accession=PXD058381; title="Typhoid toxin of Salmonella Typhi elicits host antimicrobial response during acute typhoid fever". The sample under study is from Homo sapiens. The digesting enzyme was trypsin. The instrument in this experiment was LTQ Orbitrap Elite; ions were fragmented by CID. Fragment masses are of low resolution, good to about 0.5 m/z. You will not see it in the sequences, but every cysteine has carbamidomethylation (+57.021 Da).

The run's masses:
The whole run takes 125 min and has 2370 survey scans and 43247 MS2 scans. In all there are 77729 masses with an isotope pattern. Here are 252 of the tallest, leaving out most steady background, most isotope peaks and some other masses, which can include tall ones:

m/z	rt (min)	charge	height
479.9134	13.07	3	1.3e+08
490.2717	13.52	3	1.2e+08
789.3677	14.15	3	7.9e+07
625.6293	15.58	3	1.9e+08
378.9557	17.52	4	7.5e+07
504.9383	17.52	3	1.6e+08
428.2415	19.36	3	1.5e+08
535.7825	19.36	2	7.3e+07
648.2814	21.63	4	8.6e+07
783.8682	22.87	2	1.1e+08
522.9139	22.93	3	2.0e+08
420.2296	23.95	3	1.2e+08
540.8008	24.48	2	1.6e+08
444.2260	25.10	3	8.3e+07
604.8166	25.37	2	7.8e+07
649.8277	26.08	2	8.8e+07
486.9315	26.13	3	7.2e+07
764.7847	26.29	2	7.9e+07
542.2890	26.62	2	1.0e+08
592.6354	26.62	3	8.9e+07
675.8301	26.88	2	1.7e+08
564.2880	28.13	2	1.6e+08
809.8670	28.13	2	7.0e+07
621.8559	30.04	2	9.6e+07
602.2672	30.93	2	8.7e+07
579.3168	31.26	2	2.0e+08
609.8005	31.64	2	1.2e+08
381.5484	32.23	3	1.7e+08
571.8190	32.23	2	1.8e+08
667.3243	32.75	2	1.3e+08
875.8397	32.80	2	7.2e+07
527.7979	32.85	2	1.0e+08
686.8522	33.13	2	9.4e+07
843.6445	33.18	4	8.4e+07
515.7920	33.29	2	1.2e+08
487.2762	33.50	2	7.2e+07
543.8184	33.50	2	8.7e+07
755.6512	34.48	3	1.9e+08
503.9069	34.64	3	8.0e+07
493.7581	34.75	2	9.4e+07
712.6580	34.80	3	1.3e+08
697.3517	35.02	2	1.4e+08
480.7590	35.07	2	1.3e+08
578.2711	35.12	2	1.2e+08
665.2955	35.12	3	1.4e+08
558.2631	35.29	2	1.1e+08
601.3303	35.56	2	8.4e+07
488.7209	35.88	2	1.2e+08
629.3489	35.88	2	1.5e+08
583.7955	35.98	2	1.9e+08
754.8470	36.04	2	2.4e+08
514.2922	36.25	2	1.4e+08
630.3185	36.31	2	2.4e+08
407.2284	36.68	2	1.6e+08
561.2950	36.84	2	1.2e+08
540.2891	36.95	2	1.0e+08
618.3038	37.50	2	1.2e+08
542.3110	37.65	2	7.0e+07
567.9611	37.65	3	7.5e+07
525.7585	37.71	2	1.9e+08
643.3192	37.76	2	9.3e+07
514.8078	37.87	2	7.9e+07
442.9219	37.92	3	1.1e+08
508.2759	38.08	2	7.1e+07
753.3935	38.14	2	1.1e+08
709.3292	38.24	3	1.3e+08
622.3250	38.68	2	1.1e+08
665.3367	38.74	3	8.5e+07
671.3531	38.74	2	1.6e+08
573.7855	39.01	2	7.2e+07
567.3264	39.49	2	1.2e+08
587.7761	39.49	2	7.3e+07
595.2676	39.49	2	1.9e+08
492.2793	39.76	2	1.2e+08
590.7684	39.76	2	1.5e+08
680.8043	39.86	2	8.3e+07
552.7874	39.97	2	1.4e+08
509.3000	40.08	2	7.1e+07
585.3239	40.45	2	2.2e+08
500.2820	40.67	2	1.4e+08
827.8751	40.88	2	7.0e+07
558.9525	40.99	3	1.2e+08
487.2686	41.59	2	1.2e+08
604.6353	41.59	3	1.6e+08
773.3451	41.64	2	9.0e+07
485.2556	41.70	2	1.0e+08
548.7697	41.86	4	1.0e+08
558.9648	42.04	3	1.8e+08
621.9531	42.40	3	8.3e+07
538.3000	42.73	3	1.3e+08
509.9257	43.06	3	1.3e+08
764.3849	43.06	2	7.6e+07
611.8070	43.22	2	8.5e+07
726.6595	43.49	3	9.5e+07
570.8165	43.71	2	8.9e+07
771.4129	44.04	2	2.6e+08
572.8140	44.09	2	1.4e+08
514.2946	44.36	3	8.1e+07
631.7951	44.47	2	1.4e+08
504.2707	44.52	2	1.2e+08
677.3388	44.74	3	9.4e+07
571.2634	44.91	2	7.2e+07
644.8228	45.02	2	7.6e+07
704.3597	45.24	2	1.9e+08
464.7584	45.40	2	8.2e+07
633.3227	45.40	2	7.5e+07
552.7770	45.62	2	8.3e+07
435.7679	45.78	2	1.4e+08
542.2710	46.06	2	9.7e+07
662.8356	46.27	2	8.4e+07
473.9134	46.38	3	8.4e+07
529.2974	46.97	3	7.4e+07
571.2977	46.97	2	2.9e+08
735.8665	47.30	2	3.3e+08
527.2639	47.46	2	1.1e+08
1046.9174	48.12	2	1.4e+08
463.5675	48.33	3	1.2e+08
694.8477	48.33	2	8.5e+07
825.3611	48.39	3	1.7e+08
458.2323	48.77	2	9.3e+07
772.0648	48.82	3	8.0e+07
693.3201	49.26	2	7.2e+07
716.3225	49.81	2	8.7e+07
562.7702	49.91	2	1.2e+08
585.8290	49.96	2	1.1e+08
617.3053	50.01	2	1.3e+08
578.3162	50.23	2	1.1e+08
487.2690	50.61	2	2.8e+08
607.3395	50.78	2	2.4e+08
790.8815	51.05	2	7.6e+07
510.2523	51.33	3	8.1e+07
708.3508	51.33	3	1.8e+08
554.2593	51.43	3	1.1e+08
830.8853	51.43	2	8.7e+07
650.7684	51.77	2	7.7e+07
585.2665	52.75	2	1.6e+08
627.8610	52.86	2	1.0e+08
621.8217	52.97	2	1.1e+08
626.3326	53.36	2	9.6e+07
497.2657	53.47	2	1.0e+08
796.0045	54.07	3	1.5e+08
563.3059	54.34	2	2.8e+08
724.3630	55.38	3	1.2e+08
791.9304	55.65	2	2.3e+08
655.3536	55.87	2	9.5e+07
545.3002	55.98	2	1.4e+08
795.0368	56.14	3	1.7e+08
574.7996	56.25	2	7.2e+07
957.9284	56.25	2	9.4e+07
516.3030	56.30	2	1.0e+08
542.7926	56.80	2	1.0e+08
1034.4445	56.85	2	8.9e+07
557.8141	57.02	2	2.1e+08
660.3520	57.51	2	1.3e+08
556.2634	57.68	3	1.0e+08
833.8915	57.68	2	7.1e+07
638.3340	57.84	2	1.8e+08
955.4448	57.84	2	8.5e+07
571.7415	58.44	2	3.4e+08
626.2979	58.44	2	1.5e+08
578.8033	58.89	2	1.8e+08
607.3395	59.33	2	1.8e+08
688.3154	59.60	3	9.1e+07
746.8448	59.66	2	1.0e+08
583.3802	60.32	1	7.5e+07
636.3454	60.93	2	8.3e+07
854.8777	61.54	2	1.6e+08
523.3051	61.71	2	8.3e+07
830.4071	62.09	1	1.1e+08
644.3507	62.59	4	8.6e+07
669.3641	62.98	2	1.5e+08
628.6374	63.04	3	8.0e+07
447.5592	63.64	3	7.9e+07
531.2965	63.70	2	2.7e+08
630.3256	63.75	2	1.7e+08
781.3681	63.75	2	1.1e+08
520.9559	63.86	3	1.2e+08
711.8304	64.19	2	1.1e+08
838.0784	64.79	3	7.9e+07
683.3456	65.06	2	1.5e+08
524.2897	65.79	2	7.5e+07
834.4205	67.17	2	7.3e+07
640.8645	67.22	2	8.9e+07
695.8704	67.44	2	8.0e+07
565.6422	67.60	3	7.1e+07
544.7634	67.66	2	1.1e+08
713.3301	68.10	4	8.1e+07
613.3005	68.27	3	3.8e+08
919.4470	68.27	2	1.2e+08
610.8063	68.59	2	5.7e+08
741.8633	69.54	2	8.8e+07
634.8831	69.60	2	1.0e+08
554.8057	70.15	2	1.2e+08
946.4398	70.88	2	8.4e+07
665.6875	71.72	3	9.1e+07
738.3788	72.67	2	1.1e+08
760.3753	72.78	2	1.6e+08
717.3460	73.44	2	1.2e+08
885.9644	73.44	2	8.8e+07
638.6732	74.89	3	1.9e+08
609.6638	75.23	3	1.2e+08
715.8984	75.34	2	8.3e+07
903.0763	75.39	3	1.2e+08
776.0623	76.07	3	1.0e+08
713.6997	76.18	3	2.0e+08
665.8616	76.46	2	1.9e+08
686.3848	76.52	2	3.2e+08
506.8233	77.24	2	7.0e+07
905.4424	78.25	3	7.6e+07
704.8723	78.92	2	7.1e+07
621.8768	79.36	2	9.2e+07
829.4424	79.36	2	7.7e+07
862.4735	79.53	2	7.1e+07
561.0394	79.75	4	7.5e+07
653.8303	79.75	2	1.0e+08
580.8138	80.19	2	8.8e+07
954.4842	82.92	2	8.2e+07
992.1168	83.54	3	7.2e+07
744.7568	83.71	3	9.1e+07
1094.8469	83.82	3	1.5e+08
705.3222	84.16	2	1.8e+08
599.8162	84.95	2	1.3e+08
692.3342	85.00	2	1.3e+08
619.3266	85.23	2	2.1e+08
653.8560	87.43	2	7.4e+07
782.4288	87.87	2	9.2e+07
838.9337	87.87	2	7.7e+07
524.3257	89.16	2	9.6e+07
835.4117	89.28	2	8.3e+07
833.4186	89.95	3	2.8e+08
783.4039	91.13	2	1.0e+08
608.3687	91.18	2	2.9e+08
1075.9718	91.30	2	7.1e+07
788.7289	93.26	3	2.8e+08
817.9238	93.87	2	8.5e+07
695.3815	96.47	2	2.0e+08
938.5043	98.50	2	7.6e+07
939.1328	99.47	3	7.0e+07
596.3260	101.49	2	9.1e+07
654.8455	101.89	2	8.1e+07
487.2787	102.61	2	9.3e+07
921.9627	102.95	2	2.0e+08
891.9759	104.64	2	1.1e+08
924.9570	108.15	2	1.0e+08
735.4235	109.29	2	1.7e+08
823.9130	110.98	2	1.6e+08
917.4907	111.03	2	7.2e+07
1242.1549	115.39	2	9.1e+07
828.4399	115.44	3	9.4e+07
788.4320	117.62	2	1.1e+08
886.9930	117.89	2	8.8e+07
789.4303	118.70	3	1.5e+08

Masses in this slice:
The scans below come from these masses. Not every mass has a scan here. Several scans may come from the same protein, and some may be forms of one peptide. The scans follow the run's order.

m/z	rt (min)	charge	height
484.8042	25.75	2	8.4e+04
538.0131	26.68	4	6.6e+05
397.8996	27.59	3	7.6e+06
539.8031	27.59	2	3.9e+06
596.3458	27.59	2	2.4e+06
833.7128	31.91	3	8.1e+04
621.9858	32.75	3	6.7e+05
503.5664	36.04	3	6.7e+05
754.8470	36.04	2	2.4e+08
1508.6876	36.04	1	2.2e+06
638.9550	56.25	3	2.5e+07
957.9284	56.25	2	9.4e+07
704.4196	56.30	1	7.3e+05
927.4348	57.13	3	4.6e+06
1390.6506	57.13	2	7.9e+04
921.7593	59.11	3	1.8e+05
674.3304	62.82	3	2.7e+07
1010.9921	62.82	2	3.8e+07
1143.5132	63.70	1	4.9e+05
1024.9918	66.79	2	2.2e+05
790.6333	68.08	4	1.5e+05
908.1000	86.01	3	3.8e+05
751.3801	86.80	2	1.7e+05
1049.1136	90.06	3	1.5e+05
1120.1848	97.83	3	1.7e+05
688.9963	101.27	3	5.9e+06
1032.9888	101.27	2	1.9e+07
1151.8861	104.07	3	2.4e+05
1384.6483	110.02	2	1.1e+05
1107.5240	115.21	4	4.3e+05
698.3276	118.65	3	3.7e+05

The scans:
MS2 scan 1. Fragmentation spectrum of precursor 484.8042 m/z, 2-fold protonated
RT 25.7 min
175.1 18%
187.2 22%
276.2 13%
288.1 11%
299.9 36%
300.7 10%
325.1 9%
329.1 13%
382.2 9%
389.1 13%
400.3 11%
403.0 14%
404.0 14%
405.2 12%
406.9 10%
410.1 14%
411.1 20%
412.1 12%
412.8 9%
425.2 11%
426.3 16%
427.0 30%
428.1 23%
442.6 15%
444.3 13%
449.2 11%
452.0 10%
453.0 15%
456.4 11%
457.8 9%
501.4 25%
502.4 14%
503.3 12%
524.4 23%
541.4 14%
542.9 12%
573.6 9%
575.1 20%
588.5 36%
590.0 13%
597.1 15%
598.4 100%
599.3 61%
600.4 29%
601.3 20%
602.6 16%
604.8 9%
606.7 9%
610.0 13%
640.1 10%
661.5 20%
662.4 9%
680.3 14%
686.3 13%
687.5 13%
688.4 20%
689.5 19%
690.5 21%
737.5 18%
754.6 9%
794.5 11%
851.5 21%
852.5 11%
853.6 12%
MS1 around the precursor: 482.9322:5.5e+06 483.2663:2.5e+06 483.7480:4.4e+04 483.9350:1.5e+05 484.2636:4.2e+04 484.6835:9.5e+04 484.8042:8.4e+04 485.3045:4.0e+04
Annotation:
175.1  y1+
406.9  y8++
680.3  b7-NH3+
329.1  y3+ or a3+
411.1  b4-NH3+ or y4-NH3+
541.4  y5+ or b5+
Proposed peptides:
1. RVTALVGPR, probability 0.35

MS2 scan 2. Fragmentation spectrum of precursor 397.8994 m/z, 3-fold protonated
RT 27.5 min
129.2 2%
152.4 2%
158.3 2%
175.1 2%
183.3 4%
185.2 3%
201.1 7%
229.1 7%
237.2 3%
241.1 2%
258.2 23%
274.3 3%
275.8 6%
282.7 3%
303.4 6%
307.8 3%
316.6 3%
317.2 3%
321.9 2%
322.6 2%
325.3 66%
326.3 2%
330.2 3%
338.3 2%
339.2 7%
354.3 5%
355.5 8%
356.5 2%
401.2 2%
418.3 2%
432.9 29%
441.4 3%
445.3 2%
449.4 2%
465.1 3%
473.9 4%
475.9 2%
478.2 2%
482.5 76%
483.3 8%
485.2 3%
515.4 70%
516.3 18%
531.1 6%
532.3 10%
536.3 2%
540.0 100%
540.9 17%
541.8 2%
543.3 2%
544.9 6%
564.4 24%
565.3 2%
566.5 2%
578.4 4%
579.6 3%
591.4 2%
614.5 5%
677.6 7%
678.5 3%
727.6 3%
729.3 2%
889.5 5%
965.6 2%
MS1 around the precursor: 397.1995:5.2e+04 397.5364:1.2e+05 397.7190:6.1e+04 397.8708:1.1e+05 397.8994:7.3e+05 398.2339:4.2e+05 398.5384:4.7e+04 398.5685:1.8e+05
Annotation:
303.4  y2+
418.3  y3+
515.4  y4+
258.2  y4++
614.5  y5+
307.8  y5++
727.6  y6+
432.9  y7++
482.5  y8++
540.0  y9++
229.1  b2+
578.4  b5+
677.6  b6+
339.2  b6++
445.3  b8++
129.2  y1-H2O+
516.3  y4+ isotope
678.5  b6+ isotope
Proposed peptides:
1. IDVHLVPDRK, probability 0.99

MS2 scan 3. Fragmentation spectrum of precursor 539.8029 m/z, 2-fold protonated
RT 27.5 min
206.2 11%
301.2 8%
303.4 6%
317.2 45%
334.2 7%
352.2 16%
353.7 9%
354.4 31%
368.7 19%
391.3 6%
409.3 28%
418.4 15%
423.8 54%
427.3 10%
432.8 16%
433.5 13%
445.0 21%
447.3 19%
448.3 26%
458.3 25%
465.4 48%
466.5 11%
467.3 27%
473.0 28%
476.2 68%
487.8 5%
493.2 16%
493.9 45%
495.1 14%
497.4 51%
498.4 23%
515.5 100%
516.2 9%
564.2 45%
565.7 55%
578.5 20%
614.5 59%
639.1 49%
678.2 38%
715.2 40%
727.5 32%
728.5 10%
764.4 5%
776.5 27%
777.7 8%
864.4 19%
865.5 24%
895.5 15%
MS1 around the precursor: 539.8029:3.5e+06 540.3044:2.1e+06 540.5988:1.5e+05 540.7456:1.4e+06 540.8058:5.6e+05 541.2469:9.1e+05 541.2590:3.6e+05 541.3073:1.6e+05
Against scan 2, the neutral mass is about 113.09 Da lighter. The two peak together, so the shorter may have broken off the longer in the ion source. The peaks in common include that scan's y2+, y3+, y4+, y5+, y6+ and y7++. Moved by the same mass: scan 2's b5+ to 465.4 (b4+ here), b6+ to 564.2 (b5+ here).
Annotation:
303.4  y2+
418.4  y3+
515.5  y4+
614.5  y5+
727.5  y6+
864.4  y7+
432.8  y7++
352.2  b3+
465.4  b4+
564.2  b5+
776.5  b7+
334.2  b3-H2O+
447.3  b4-H2O+
466.5  b4+ isotope
728.5  y6+ isotope
777.7  b7+ isotope
Proposed peptides:
1. DVHLVPDRK, probability 0.99

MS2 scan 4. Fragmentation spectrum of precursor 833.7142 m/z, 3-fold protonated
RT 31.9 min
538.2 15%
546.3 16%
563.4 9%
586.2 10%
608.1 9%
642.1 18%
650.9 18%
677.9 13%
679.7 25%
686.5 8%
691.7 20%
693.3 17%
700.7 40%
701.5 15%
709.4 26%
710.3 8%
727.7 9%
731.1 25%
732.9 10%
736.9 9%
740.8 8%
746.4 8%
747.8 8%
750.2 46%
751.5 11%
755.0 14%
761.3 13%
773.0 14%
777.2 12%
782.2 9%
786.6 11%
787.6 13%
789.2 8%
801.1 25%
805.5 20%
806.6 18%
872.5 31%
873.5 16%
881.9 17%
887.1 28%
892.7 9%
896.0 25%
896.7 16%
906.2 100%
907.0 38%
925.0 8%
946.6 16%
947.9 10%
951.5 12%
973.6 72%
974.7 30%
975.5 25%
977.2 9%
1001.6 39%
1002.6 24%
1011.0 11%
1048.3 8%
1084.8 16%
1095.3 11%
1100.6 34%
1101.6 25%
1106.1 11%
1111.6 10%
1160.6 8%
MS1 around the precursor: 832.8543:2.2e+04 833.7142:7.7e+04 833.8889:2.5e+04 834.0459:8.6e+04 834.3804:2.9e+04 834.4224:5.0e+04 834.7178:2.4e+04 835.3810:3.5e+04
Annotation:
546.3  y4+
709.4  y5+
872.5  y6+
1001.6  y7+
1100.6  y8+
777.2  y12++
951.5  y15++
650.9  b11++
700.7  b12++
750.2  b13++
896.0  b15++
805.5  y13++ or b14-H2O++
887.1  y14++ or b15-H2O++
710.3  y5+ isotope
873.5  y6+ isotope
1002.6  y7+ isotope
1101.6  y8+ isotope
Proposed peptides:
1. EKT(-h2o)KEEYGHSEVVEYYCNPR, probability 0.50
2. EKTKE(-h2o)EYGHSEVVEYYCNPR, probability 0.15
3. E(-h2o)KTKEEYGHSEVVEYYCNPR, probability 0.15
Positional isomers that this scan does not fully resolve.

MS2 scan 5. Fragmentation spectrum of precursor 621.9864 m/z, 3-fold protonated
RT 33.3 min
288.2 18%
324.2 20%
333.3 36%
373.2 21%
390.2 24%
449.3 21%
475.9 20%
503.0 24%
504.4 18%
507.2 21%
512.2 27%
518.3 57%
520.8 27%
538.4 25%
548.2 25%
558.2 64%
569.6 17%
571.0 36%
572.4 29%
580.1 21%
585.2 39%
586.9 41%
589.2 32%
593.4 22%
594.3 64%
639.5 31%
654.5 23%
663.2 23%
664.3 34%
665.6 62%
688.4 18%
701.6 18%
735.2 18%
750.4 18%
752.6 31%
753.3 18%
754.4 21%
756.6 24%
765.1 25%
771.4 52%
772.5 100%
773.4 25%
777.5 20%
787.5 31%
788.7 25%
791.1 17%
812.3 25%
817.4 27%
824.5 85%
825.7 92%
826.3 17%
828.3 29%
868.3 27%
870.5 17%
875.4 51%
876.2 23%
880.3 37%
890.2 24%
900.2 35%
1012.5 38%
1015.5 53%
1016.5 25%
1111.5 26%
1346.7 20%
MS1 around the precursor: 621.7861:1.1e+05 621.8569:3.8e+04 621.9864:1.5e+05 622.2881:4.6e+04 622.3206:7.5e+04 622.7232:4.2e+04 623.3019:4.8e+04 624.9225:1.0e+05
Annotation:
518.3  y4+
665.6  y5+
333.3  y5++
752.6  y6+
826.3  y13++
875.4  y14++
824.5  b6+
1111.5  b9+
504.4  a4+
Proposed peptides:
1. LVYREYTDASFTNRK picked at isotope +1, probability 0.80

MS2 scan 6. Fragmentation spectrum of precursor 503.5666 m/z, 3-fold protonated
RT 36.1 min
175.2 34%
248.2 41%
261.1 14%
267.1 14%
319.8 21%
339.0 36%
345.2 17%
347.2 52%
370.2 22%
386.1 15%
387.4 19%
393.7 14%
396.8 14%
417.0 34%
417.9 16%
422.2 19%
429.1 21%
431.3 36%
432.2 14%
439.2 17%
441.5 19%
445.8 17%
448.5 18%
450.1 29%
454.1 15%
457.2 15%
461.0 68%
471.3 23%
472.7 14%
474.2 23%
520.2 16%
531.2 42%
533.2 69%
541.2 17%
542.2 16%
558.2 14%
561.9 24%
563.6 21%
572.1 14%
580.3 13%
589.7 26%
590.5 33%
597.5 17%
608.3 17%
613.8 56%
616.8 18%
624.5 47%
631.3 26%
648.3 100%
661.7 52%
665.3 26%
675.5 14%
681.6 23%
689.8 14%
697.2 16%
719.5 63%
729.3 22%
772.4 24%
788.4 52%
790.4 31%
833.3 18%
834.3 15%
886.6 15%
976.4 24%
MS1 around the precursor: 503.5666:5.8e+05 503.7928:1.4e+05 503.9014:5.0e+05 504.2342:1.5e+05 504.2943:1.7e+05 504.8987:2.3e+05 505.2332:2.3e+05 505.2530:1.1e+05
Annotation:
248.2  y2+
347.2  y3+
533.2  y4+
648.3  y5+
719.5  y6+
461.0  y8++
561.9  y10++
597.5  y11++
661.7  y12++
339.0  b7++
790.4  b8+
431.3  b9++
976.4  b10+
631.3  b12++ or y5-NH3+
Proposed peptides:
1. VSEADSSNADWVTK, probability 0.99

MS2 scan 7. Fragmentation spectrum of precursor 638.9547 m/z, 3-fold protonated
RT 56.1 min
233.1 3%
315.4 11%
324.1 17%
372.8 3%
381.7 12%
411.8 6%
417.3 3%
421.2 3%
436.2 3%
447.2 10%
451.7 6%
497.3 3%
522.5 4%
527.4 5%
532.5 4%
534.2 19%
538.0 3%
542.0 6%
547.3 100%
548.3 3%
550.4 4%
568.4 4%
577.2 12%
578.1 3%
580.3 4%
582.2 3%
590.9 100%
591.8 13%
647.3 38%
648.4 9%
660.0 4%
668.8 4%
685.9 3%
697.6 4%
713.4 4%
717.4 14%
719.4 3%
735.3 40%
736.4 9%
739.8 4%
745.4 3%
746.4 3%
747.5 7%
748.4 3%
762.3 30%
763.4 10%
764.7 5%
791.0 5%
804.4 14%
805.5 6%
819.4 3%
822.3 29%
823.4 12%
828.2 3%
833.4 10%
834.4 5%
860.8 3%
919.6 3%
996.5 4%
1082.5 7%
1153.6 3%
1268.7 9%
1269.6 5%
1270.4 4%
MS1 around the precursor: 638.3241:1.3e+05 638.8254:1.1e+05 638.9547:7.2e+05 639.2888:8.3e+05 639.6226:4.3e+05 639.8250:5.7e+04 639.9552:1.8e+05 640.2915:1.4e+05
Annotation:
436.2  y3+
550.4  y4+
647.3  y5+
324.1  y5++
762.3  y6+
381.7  y6++
833.4  y7+
417.3  y7++
996.5  y8+
547.3  y9++
590.9  y10++
668.8  y12++
421.2  b3+
735.3  b7+
822.3  b8+
411.8  b8++
1082.5  b10+
1153.6  b11+
577.2  b11++
1268.7  b12+
791.0  b15++
745.4  y6-NH3+
717.4  b7-H2O+
804.4  b8-H2O+
233.1  a2+
648.4  y5+ isotope
736.4  b7+ isotope
763.4  y6+ isotope
805.5  b8-H2O+ isotope
823.4  b8+ isotope
834.4  y7+ isotope
1269.6  b12+ isotope
Proposed peptides:
1. FLCTGGVSPYADPNTCR, probability 0.99

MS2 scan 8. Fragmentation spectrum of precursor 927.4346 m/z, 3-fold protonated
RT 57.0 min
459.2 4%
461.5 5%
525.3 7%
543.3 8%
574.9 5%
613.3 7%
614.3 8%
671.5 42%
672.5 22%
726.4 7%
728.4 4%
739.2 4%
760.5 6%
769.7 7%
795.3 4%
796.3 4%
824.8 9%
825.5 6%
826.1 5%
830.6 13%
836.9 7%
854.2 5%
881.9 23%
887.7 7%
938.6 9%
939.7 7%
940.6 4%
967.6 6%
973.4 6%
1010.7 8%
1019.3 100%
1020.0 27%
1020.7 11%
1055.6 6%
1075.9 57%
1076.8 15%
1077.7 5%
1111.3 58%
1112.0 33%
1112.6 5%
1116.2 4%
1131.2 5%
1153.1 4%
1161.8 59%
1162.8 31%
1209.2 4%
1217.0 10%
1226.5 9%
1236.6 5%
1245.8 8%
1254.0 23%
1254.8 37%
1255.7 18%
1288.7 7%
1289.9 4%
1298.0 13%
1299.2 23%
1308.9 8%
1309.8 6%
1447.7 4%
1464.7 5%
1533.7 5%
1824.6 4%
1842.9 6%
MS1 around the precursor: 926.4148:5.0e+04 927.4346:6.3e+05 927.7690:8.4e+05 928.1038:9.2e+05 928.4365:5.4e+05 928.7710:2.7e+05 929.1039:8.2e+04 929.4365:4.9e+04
Annotation:
671.5  y6+
938.6  y9+
760.5  y14++
824.8  y16++
881.9  y17++
1075.9  y20++
1111.3  y21++
1161.8  y22++
1254.0  y24++
1298.0  y25++
459.2  b4+
1842.9  b17+
1055.6  b20++
830.6  y24-H2O+++
1288.7  y25-H2O++
543.3  b5-NH3+
613.3  b6-H2O+
614.3  b6-NH3+
726.4  b7-H2O+
1824.6  b17-H2O+
1019.3  b9+ or y19++
1217.0  y23-NH3++ or y23-H2O++
672.5  y6+ isotope
939.7  y9+ isotope
Proposed peptides:
1. WSGQTAICDNGAGYCSNPGIPIGTRK, probability 0.99

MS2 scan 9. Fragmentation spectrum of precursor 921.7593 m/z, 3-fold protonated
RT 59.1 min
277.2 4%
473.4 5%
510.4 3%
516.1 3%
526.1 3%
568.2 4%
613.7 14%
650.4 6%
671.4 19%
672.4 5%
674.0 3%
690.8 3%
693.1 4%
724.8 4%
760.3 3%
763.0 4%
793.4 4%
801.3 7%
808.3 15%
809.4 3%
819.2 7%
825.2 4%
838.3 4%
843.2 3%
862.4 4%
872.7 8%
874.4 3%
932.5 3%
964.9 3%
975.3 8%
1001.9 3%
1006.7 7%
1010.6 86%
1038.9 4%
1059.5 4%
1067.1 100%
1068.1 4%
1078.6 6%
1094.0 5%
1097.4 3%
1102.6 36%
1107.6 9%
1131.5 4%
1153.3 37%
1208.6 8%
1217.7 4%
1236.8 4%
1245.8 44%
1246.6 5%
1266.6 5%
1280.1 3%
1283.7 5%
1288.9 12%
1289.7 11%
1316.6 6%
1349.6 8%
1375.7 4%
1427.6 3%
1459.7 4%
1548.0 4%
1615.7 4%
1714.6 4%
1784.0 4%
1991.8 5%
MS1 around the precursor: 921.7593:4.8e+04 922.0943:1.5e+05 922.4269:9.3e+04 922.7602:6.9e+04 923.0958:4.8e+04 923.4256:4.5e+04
Annotation:
671.4  y6+
650.4  y12++
760.3  y14++
872.7  y17++
1010.6  y19++
1067.1  y20++
1102.6  y21++
1153.3  y22++
1245.8  y24++
1288.9  y25++
1236.8  y24-H2O++
1280.1  y25-H2O++
613.7  b12-H2O++
672.4  y6+ isotope
Proposed peptides:
1. WSGQTAICDN(-nh3)GAGYCSNPGIPIGTRK, probability 0.35

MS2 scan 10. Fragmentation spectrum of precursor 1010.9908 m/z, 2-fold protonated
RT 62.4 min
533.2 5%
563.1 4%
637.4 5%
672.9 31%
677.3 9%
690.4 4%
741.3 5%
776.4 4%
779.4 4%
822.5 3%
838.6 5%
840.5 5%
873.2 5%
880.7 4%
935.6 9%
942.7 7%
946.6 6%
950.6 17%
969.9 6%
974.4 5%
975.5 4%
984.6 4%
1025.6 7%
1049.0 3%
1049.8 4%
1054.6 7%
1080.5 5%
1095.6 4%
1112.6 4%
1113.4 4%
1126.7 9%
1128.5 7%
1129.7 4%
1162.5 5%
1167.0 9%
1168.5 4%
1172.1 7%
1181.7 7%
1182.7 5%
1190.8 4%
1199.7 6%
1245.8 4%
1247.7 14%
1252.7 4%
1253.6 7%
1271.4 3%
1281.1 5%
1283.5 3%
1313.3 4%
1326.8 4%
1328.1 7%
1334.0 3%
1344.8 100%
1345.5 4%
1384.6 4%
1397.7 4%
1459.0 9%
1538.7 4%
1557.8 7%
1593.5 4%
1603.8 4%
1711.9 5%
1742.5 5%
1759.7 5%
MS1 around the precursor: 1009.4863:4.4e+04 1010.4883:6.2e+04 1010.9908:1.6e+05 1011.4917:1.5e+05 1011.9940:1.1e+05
Annotation:
637.4  y5+
822.5  y7+
950.6  y8+
1049.8  y9+
1247.7  y11+
1344.8  y12+
672.9  y12++
1459.0  y13+
1557.8  y14+
779.4  y14++
563.1  b5+
677.3  b6+
1199.7  b11+
1384.6  b13+
690.4  y6-H2O+
1326.8  y12-H2O+
1054.6  b10-NH3+
1181.7  b11-H2O+
Proposed peptides:
1. DTSCVNPPTVQNAYIVSR, probability 0.99

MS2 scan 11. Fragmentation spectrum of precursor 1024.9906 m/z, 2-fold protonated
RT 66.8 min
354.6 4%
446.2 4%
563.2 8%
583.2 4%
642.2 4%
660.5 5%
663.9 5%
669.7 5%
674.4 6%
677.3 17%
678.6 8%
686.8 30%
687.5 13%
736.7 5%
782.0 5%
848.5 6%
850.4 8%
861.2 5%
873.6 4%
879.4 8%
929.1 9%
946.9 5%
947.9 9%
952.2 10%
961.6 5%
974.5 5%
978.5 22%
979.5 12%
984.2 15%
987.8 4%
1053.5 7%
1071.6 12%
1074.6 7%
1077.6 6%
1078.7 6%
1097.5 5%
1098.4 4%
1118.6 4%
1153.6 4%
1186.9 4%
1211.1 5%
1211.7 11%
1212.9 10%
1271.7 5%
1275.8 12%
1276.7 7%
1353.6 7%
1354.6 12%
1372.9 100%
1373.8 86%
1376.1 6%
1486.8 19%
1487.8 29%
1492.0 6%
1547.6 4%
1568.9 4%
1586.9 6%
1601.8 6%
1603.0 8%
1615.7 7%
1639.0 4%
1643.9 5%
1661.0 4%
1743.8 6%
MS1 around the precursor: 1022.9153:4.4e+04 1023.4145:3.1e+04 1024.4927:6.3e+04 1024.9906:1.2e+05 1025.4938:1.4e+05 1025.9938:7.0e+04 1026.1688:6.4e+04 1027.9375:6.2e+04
Against scan 10, this peptide measures about 28.00 Da heavier. Shared peaks include scan 10's b5+ and b6+. Moved by the same mass: that scan's y7+ to 850.4, y8+ to 978.5, y9+ to 1077.6, y11+ to 1275.8, y12+ to 1372.9.
Annotation:
850.4  y7+
978.5  y8+
1077.6  y9+
1275.8  y11+
1372.9  y12+
686.8  y12++
1486.8  y13+
873.6  y15++
563.2  b5+
677.3  b6+
1071.6  b10+
1547.6  b14+
961.6  y8-NH3+
1568.9  y14-NH3+
446.2  b4-H2O+
1053.5  b10-H2O+
1643.9  b15-NH3+
979.5  y8+ isotope
1276.7  y11+ isotope
1373.8  y12+ isotope
Proposed peptides:
1. DTSCVNPPTVQNAYIVS(fo)R, probability 0.85

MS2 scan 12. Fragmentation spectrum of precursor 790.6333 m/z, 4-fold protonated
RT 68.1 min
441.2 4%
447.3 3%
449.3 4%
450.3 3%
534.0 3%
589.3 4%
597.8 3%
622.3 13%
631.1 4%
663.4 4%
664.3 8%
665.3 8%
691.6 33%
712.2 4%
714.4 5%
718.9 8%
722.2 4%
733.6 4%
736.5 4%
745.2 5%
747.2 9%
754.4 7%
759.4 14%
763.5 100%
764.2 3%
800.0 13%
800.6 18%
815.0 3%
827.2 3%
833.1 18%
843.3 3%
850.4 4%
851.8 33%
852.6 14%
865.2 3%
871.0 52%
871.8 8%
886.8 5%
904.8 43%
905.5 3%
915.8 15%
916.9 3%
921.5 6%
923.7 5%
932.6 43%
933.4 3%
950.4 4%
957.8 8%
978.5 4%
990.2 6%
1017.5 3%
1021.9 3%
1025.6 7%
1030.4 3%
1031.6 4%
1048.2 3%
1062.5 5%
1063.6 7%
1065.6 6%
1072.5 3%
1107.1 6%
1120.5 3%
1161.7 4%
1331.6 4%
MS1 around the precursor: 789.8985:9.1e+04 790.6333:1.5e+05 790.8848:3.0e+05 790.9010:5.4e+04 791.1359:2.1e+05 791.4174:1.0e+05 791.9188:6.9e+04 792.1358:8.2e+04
Annotation:
1063.6  y10+
932.6  y17++
622.3  y17+++
1025.6  y19++
1107.1  y20++
800.0  y22+++
833.1  y23+++
851.8  y24+++
871.0  y25+++
904.8  y26+++
449.3  b3+
664.3  b6+
763.5  b7+
850.4  b8+
1161.7  y11-NH3+
589.3  b5-H2O+
Proposed peptides:
1. (fo)-FLCTGGVSPYADPNTCRGDSGGPLIVHKR, probability 0.85

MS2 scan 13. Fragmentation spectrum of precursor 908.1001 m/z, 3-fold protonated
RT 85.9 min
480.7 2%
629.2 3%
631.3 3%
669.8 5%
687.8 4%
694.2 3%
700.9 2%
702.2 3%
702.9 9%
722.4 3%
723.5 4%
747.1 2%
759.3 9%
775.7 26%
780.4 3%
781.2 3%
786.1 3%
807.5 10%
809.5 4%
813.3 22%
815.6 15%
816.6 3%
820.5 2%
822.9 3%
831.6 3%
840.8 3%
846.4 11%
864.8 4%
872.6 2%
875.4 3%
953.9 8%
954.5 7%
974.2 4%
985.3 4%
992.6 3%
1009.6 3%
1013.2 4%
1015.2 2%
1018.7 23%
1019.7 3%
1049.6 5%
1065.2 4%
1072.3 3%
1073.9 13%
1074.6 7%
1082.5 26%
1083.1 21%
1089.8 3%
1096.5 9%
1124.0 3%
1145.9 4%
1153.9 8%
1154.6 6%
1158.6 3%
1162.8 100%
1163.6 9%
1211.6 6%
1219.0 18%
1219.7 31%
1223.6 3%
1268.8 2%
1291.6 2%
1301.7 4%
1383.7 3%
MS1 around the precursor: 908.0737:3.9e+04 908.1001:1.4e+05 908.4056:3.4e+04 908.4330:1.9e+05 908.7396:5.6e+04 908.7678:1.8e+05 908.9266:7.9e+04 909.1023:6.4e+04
Annotation:
831.6  y7+
759.3  y13++
815.6  y14++
953.9  y16++
1018.7  y17++
1082.5  y18++
1162.8  y19++
775.7  y19+++
1219.0  y20++
1268.8  y21++
846.4  y21+++
1301.7  b11-H2O+
813.3  y7-H2O+ or y20+++
1073.9  y18-NH3++ or y18-H2O++
Proposed peptides:
1. VSVLCQENYLIQEGEEITCKD(-h2o)GR, probability 0.55
2. VSVLCQENYLIQEGEEIT(-h2o)CKDGR, probability 0.30
Positional isomers that this scan does not fully resolve.

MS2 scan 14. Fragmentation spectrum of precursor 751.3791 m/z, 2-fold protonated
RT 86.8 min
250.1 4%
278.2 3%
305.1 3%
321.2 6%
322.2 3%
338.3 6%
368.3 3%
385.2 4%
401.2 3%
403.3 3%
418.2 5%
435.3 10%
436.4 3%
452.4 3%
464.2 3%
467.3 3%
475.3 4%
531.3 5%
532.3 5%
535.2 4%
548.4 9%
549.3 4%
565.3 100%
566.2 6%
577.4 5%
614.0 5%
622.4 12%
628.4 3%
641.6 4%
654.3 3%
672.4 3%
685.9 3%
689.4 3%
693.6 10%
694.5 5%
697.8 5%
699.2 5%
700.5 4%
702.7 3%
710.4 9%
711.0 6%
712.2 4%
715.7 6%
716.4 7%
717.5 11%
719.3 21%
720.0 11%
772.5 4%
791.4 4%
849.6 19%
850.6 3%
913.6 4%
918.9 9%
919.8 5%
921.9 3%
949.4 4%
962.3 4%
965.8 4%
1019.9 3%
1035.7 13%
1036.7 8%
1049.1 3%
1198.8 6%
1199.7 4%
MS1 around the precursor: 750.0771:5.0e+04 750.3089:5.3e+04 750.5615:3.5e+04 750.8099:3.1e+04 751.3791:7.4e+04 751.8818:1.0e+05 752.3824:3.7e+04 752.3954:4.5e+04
Annotation:
622.4  y5+
693.6  y6+
849.6  y8+
1035.7  y9+
1198.8  y10+
467.3  b3+
710.4  b5+
791.4  b6-H2O+
949.4  b8-H2O+
694.5  y6+ isotope
850.6  y8+ isotope
1036.7  y9+ isotope
Proposed peptides:
1. (fo)-M(ox)KYWGVASFLQK, probability 0.90

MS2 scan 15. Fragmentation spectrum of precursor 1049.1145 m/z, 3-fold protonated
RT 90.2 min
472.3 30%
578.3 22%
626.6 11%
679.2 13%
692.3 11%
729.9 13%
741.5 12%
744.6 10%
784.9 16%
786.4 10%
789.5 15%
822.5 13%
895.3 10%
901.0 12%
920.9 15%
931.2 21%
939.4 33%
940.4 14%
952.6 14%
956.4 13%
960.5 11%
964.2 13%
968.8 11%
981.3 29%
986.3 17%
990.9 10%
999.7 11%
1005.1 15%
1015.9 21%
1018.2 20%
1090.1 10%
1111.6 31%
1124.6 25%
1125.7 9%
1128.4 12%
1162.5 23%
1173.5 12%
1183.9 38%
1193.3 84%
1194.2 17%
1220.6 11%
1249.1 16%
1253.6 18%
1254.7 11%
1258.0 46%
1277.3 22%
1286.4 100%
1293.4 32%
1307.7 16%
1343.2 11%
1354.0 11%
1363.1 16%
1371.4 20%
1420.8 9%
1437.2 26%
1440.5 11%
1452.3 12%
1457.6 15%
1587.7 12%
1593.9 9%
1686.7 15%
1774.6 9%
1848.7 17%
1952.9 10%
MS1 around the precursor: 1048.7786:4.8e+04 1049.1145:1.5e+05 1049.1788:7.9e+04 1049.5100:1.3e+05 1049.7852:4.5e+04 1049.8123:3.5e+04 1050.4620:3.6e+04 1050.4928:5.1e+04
Annotation:
729.9  y12++
1587.7  y13+
931.2  y15++
981.3  y16++
1111.6  y18++
1193.3  y19++
1258.0  y20++
1286.4  y21++
1343.2  y22++
1249.1  y20-H2O++
Proposed peptides:
1. CKDGLGEYTCTCLEGFEGKN(deam)CELFTR, probability 0.75

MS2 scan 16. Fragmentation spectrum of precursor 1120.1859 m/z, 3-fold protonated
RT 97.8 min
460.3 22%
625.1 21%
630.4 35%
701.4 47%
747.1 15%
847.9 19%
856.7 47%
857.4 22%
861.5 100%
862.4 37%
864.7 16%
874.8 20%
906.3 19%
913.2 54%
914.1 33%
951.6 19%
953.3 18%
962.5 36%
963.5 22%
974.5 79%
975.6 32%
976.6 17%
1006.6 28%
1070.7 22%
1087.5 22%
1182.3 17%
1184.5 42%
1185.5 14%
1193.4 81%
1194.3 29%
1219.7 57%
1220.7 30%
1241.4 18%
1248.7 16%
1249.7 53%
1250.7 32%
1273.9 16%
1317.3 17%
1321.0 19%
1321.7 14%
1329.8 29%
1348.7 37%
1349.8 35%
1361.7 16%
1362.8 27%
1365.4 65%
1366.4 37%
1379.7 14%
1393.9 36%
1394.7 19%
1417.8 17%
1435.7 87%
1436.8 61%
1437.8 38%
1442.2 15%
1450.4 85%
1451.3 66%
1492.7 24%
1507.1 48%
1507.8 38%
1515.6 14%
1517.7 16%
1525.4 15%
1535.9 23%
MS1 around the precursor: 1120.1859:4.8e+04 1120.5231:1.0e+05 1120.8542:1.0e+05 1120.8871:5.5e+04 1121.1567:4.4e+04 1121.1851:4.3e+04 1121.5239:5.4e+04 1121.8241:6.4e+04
Annotation:
460.3  y4+
630.4  y6+
701.4  y7+
861.5  y8+
974.5  y9+
1219.7  y11+
1348.7  y12+
1435.7  y13+
1525.4  y27++
1361.7  b12+
1492.7  b13+
747.1  b13++
847.9  b15++
913.2  b16++
962.5  b17++
1070.7  b19++
1193.4  b21++
1249.7  b22++
1329.8  b23++
1365.4  b24++
1393.9  b25++
1450.4  b26++
1507.1  b27++
1087.5  y10-H2O+
1517.7  y14-NH3+
862.4  y8+ isotope
975.6  y9+ isotope
1220.7  y11+ isotope
1349.8  y12+ isotope
1436.8  y13+ isotope
Proposed peptides:
1. IPVVPHNECSEVMSNMVSENMLCAGILGDR, probability 0.99

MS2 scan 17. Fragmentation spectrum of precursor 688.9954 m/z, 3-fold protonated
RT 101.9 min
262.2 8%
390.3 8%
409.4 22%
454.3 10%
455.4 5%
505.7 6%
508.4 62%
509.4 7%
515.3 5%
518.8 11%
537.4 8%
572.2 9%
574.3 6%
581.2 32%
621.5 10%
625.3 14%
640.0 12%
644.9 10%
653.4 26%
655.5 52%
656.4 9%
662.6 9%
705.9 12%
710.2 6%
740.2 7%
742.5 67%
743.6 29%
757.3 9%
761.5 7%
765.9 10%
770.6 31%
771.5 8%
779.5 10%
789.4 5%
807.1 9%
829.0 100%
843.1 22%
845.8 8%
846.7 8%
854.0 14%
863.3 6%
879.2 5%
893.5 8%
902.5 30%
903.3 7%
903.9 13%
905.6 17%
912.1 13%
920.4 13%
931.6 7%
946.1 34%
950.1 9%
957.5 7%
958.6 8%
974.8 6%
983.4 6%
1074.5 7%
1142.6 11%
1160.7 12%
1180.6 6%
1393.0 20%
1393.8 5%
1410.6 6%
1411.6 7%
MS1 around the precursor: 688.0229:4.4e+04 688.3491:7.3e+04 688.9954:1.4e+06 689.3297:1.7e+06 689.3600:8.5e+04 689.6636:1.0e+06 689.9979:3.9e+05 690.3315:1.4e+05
Annotation:
262.2  y2+
409.4  y3+
508.4  y4+
655.5  y5+
742.5  y6+
905.6  y7+
863.3  y15++
920.4  y16++
454.3  b4+
958.6  b9+
537.4  b10++
1160.7  b11+
581.2  b11++
662.6  b12++
705.9  b13++
779.5  b14++
829.0  b15++
902.5  b16++
946.1  b17++
854.0  y15-H2O++
1142.6  b11-H2O+
653.4  b12-H2O++
770.6  b14-H2O++
893.5  b16-H2O++
509.4  y4+ isotope
656.4  y5+ isotope
743.6  y6+ isotope
Proposed peptides:
1. LLNLDGTCADSYSFVFSR, probability 0.99

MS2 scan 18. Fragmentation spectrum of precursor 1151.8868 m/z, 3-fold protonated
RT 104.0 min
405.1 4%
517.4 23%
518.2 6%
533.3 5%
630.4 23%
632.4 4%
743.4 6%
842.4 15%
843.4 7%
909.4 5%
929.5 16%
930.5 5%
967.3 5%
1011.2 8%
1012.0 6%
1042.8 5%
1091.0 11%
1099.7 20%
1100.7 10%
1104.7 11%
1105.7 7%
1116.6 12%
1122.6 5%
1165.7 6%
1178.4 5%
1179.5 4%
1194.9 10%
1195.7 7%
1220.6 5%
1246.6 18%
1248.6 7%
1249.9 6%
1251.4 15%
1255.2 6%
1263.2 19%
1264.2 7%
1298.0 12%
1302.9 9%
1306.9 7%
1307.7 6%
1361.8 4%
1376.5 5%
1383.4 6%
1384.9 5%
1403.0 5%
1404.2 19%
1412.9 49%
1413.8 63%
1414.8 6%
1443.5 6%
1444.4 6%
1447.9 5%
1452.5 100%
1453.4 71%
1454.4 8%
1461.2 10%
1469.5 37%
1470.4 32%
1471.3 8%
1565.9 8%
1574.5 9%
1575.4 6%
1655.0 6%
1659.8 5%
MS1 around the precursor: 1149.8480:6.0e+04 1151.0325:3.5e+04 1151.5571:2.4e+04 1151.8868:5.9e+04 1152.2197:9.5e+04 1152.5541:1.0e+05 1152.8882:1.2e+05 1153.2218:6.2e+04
Annotation:
517.4  y4+
630.4  y5+
842.4  y7+
929.5  y8+
1099.7  y10+
1246.6  y11+
1116.6  y19++
1194.9  y21++
1251.4  y22++
1452.5  y26++
1165.7  b10+
1104.7  b19++
1178.4  b20++
1263.2  b22++
1306.9  b23++
1412.9  b25++
1469.5  b26++
1574.5  b28++
405.1  b3-H2O+
533.3  b4-H2O+
1298.0  b23-H2O++ or b23-NH3++
518.2  y4+ isotope
843.4  y7+ isotope
930.5  y8+ isotope
1100.7  y10+ isotope
Proposed peptides:
1. (fo)-FSCKPGFTIVGPNSVQCYHFGLSPDLPICK, probability 0.75
2. FS(fo)CKPGFTIVGPNSVQCYHFGLSPDLPICK, probability 0.15
Positional isomers that this scan does not fully resolve.

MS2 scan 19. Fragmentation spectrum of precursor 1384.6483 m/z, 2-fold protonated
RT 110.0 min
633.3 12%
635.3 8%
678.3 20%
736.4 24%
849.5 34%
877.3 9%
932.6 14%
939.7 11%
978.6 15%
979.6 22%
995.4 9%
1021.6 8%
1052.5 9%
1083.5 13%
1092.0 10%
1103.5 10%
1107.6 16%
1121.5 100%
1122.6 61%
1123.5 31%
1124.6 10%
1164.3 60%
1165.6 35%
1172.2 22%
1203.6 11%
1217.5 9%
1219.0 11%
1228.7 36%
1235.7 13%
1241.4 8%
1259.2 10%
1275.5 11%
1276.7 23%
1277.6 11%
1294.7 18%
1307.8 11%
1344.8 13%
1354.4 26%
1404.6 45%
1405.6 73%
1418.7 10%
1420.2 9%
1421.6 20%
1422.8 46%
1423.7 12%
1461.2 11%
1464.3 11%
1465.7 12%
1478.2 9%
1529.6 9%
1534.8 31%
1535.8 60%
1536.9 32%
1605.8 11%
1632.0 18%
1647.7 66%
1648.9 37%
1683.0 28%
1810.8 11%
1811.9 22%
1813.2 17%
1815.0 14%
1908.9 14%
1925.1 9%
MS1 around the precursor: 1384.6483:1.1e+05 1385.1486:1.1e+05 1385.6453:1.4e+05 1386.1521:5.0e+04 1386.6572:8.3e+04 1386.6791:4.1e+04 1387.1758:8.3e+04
Annotation:
635.3  y5+
736.4  y6+
849.5  y7+
978.6  y8+
1107.6  y9+
1164.3  y10+
1421.6  y12+
1534.8  y13+
1647.7  y14+
1810.8  y15+
1925.1  y16+
1121.5  b9+
1276.7  y11-NH3+
1103.5  b9-H2O+
1217.5  b10-NH3+
1122.6  b9+ isotope
1277.6  y11-NH3+ isotope
1648.9  y14+ isotope
Proposed peptides:
1. (fo)-VSVLCQENYLIQEGEEITCKDGR, probability 0.50
2. VS(fo)VLCQENYLIQEGEEITCKDGR, probability 0.25
Positional isomers that this scan does not fully resolve.

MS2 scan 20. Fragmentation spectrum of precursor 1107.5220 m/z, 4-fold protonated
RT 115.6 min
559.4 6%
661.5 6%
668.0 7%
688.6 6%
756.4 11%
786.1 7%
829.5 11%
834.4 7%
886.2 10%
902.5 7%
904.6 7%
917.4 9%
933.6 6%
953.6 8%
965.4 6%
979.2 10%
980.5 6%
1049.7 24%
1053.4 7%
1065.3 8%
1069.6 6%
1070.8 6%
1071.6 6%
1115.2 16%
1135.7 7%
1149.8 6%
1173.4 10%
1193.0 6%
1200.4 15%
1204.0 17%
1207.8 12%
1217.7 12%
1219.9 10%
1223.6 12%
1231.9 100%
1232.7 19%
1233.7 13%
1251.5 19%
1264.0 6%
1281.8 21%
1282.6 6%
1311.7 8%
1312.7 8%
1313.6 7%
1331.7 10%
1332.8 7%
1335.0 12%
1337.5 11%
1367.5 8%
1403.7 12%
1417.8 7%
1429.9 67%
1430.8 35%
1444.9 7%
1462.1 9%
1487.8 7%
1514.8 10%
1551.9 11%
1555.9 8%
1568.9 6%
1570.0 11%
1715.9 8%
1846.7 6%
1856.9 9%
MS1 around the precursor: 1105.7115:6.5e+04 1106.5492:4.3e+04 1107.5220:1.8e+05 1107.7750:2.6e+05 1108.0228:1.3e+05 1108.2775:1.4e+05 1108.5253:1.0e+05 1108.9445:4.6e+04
Annotation:
688.6  y6+
1207.8  y10+
1115.2  y19++
1231.9  y21++
1281.8  y22++
1429.9  y25++
1335.0  b13+
1568.9  b15+
1403.7  b14-H2O+
1551.9  b15-NH3+
1311.7  b26-H2O++
Proposed peptides:
1. CGPPPPIDNGDITSFPLSVYAPASSVEYQCQN(deam)LYQLEGNK, probability 0.30
2. CGPPPPIDNGDITSFPLSVYAPASSVEYQCQNLYQLEGN(deam)K, probability 0.25
3. CGPPPPIDNGDITSFPLSVYAPASSVEYQCQNLYQLEGNK picked at isotope +1, probability 0.10
4. CGPPPPIDNGDITSFPLSVYAPASSVEYQCQ(deam)NLYQLEGNK, probability 0.10

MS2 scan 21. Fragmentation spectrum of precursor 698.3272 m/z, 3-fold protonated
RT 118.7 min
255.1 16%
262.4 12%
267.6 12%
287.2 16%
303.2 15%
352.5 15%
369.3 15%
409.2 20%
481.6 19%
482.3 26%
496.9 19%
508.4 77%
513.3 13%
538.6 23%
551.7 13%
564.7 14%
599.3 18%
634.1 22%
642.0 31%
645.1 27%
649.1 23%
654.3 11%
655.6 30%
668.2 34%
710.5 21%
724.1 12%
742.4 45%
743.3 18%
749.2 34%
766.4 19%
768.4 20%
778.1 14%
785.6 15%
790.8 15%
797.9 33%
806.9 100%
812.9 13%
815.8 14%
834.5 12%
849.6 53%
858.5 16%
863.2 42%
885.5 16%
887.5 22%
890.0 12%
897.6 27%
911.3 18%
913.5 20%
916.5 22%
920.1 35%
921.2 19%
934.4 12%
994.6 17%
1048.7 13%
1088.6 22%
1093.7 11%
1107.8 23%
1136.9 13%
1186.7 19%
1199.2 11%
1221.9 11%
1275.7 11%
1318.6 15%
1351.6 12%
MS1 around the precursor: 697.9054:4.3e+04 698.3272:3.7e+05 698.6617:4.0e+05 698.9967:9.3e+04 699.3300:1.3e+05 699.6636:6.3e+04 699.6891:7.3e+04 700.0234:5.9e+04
Relative to scan 17, this peptide measures about 28.00 Da heavier. Shared peaks include that scan's y2+, y3+, y4+, y5+, y6+, y15++ and y16++. Shifted by that mass, divided by the ion's charge: that scan's b4+ to 482.3, b10++ to 551.7, b16++ to 916.5.
Annotation:
262.4  y2+
409.2  y3+
508.4  y4+
655.6  y5+
742.4  y6+
496.9  y8++
1107.8  y9+
749.2  y13++
863.2  y15++
920.1  y16++
369.3  b3+
482.3  b4+
654.3  b6+
551.7  b10++
1351.6  b12+
916.5  b16++
897.6  b8-H2O+
255.1  b2+ or y4++
887.5  y7-H2O+ or a8+
743.3  y6+ isotope
Proposed peptides:
1. (fo)-LLNLDGTCADSYSFVFSR, probability 0.85

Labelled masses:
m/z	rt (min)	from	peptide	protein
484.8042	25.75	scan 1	RVTALVGPR (only a guess)	LIFR, if the peptide is right
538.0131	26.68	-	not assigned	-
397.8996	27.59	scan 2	IDVHLVPDRK	CFH
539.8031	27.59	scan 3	DVHLVPDRK	CFH
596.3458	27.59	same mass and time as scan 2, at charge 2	IDVHLVPDRK	CFH
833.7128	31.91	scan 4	EKT(-h2o)KEEYGHSEVVEYYCNPR (site uncertain)	CFH
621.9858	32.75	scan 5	LVYREYTDASFTNRK picked at isotope +1 (uncertain)	CP, if the peptide is right
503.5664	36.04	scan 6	VSEADSSNADWVTK	CFB
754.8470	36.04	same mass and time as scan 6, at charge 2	VSEADSSNADWVTK	CFB
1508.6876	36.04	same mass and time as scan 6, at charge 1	VSEADSSNADWVTK	CFB
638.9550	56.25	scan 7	FLCTGGVSPYADPNTCR	CFB
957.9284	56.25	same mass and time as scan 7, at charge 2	FLCTGGVSPYADPNTCR	CFB
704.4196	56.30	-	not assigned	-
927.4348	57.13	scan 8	WSGQTAICDNGAGYCSNPGIPIGTRK	CFB
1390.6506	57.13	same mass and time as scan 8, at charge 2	WSGQTAICDNGAGYCSNPGIPIGTRK	CFB
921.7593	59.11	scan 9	WSGQTAICDN(-nh3)GAGYCSNPGIPIGTRK (only a guess)	CFB, if the peptide is right
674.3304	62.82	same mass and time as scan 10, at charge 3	DTSCVNPPTVQNAYIVSR	CFH
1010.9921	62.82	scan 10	DTSCVNPPTVQNAYIVSR	CFH
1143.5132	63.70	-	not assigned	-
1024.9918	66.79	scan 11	DTSCVNPPTVQNAYIVS(fo)R	CFH
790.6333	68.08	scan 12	(fo)-FLCTGGVSPYADPNTCRGDSGGPLIVHKR	CFB
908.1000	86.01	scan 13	VSVLCQENYLIQEGEEITCKD(-h2o)GR (site uncertain)	CFH
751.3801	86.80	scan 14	(fo)-M(ox)KYWGVASFLQK	RBP4
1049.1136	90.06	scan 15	CKDGLGEYTCTCLEGFEGKN(deam)CELFTR (uncertain)	F10, if the peptide is right
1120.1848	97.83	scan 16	IPVVPHNECSEVMSNMVSENMLCAGILGDR	PROC
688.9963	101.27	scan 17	LLNLDGTCADSYSFVFSR	RBP4
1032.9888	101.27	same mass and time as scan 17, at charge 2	LLNLDGTCADSYSFVFSR	RBP4
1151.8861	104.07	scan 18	(fo)-FSCKPGFTIVGPNSVQCYHFGLSPDLPICK (site uncertain)	CFH
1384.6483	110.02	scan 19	(fo)-VSVLCQENYLIQEGEEITCKDGR (only a guess)	CFH, if the peptide is right
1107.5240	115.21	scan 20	CGPPPPIDNGDITSFPLSVYAPASSVEYQCQN(deam)LYQLEGNK (only a guess)	CFH (or a close relative), if the peptide is right
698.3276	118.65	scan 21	(fo)-LLNLDGTCADSYSFVFSR	RBP4

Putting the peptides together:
- Scans 2, 3, 4, 10, 11, 13 and 18: 6 peptides of Complement factor H (CFH, P08603). These scans cover residues 574-583, 595-624, 643-662, 835-857 and 1045-1062 of its 1231 residues. Scans 19 and 20 may belong here too.
- Scans 6, 7, 8 and 12: 4 peptides of Complement factor B (CFB, P00751). These scans cover residues 151-176, 324-337 and 680-708 of its 764 residues. Scan 9 may belong here too.
- Scans 14, 17 and 21: 2 peptides of Retinol-binding protein 4 (RBP4, P02753). These scans cover residues 106-117 and 140-157 of its 201 residues.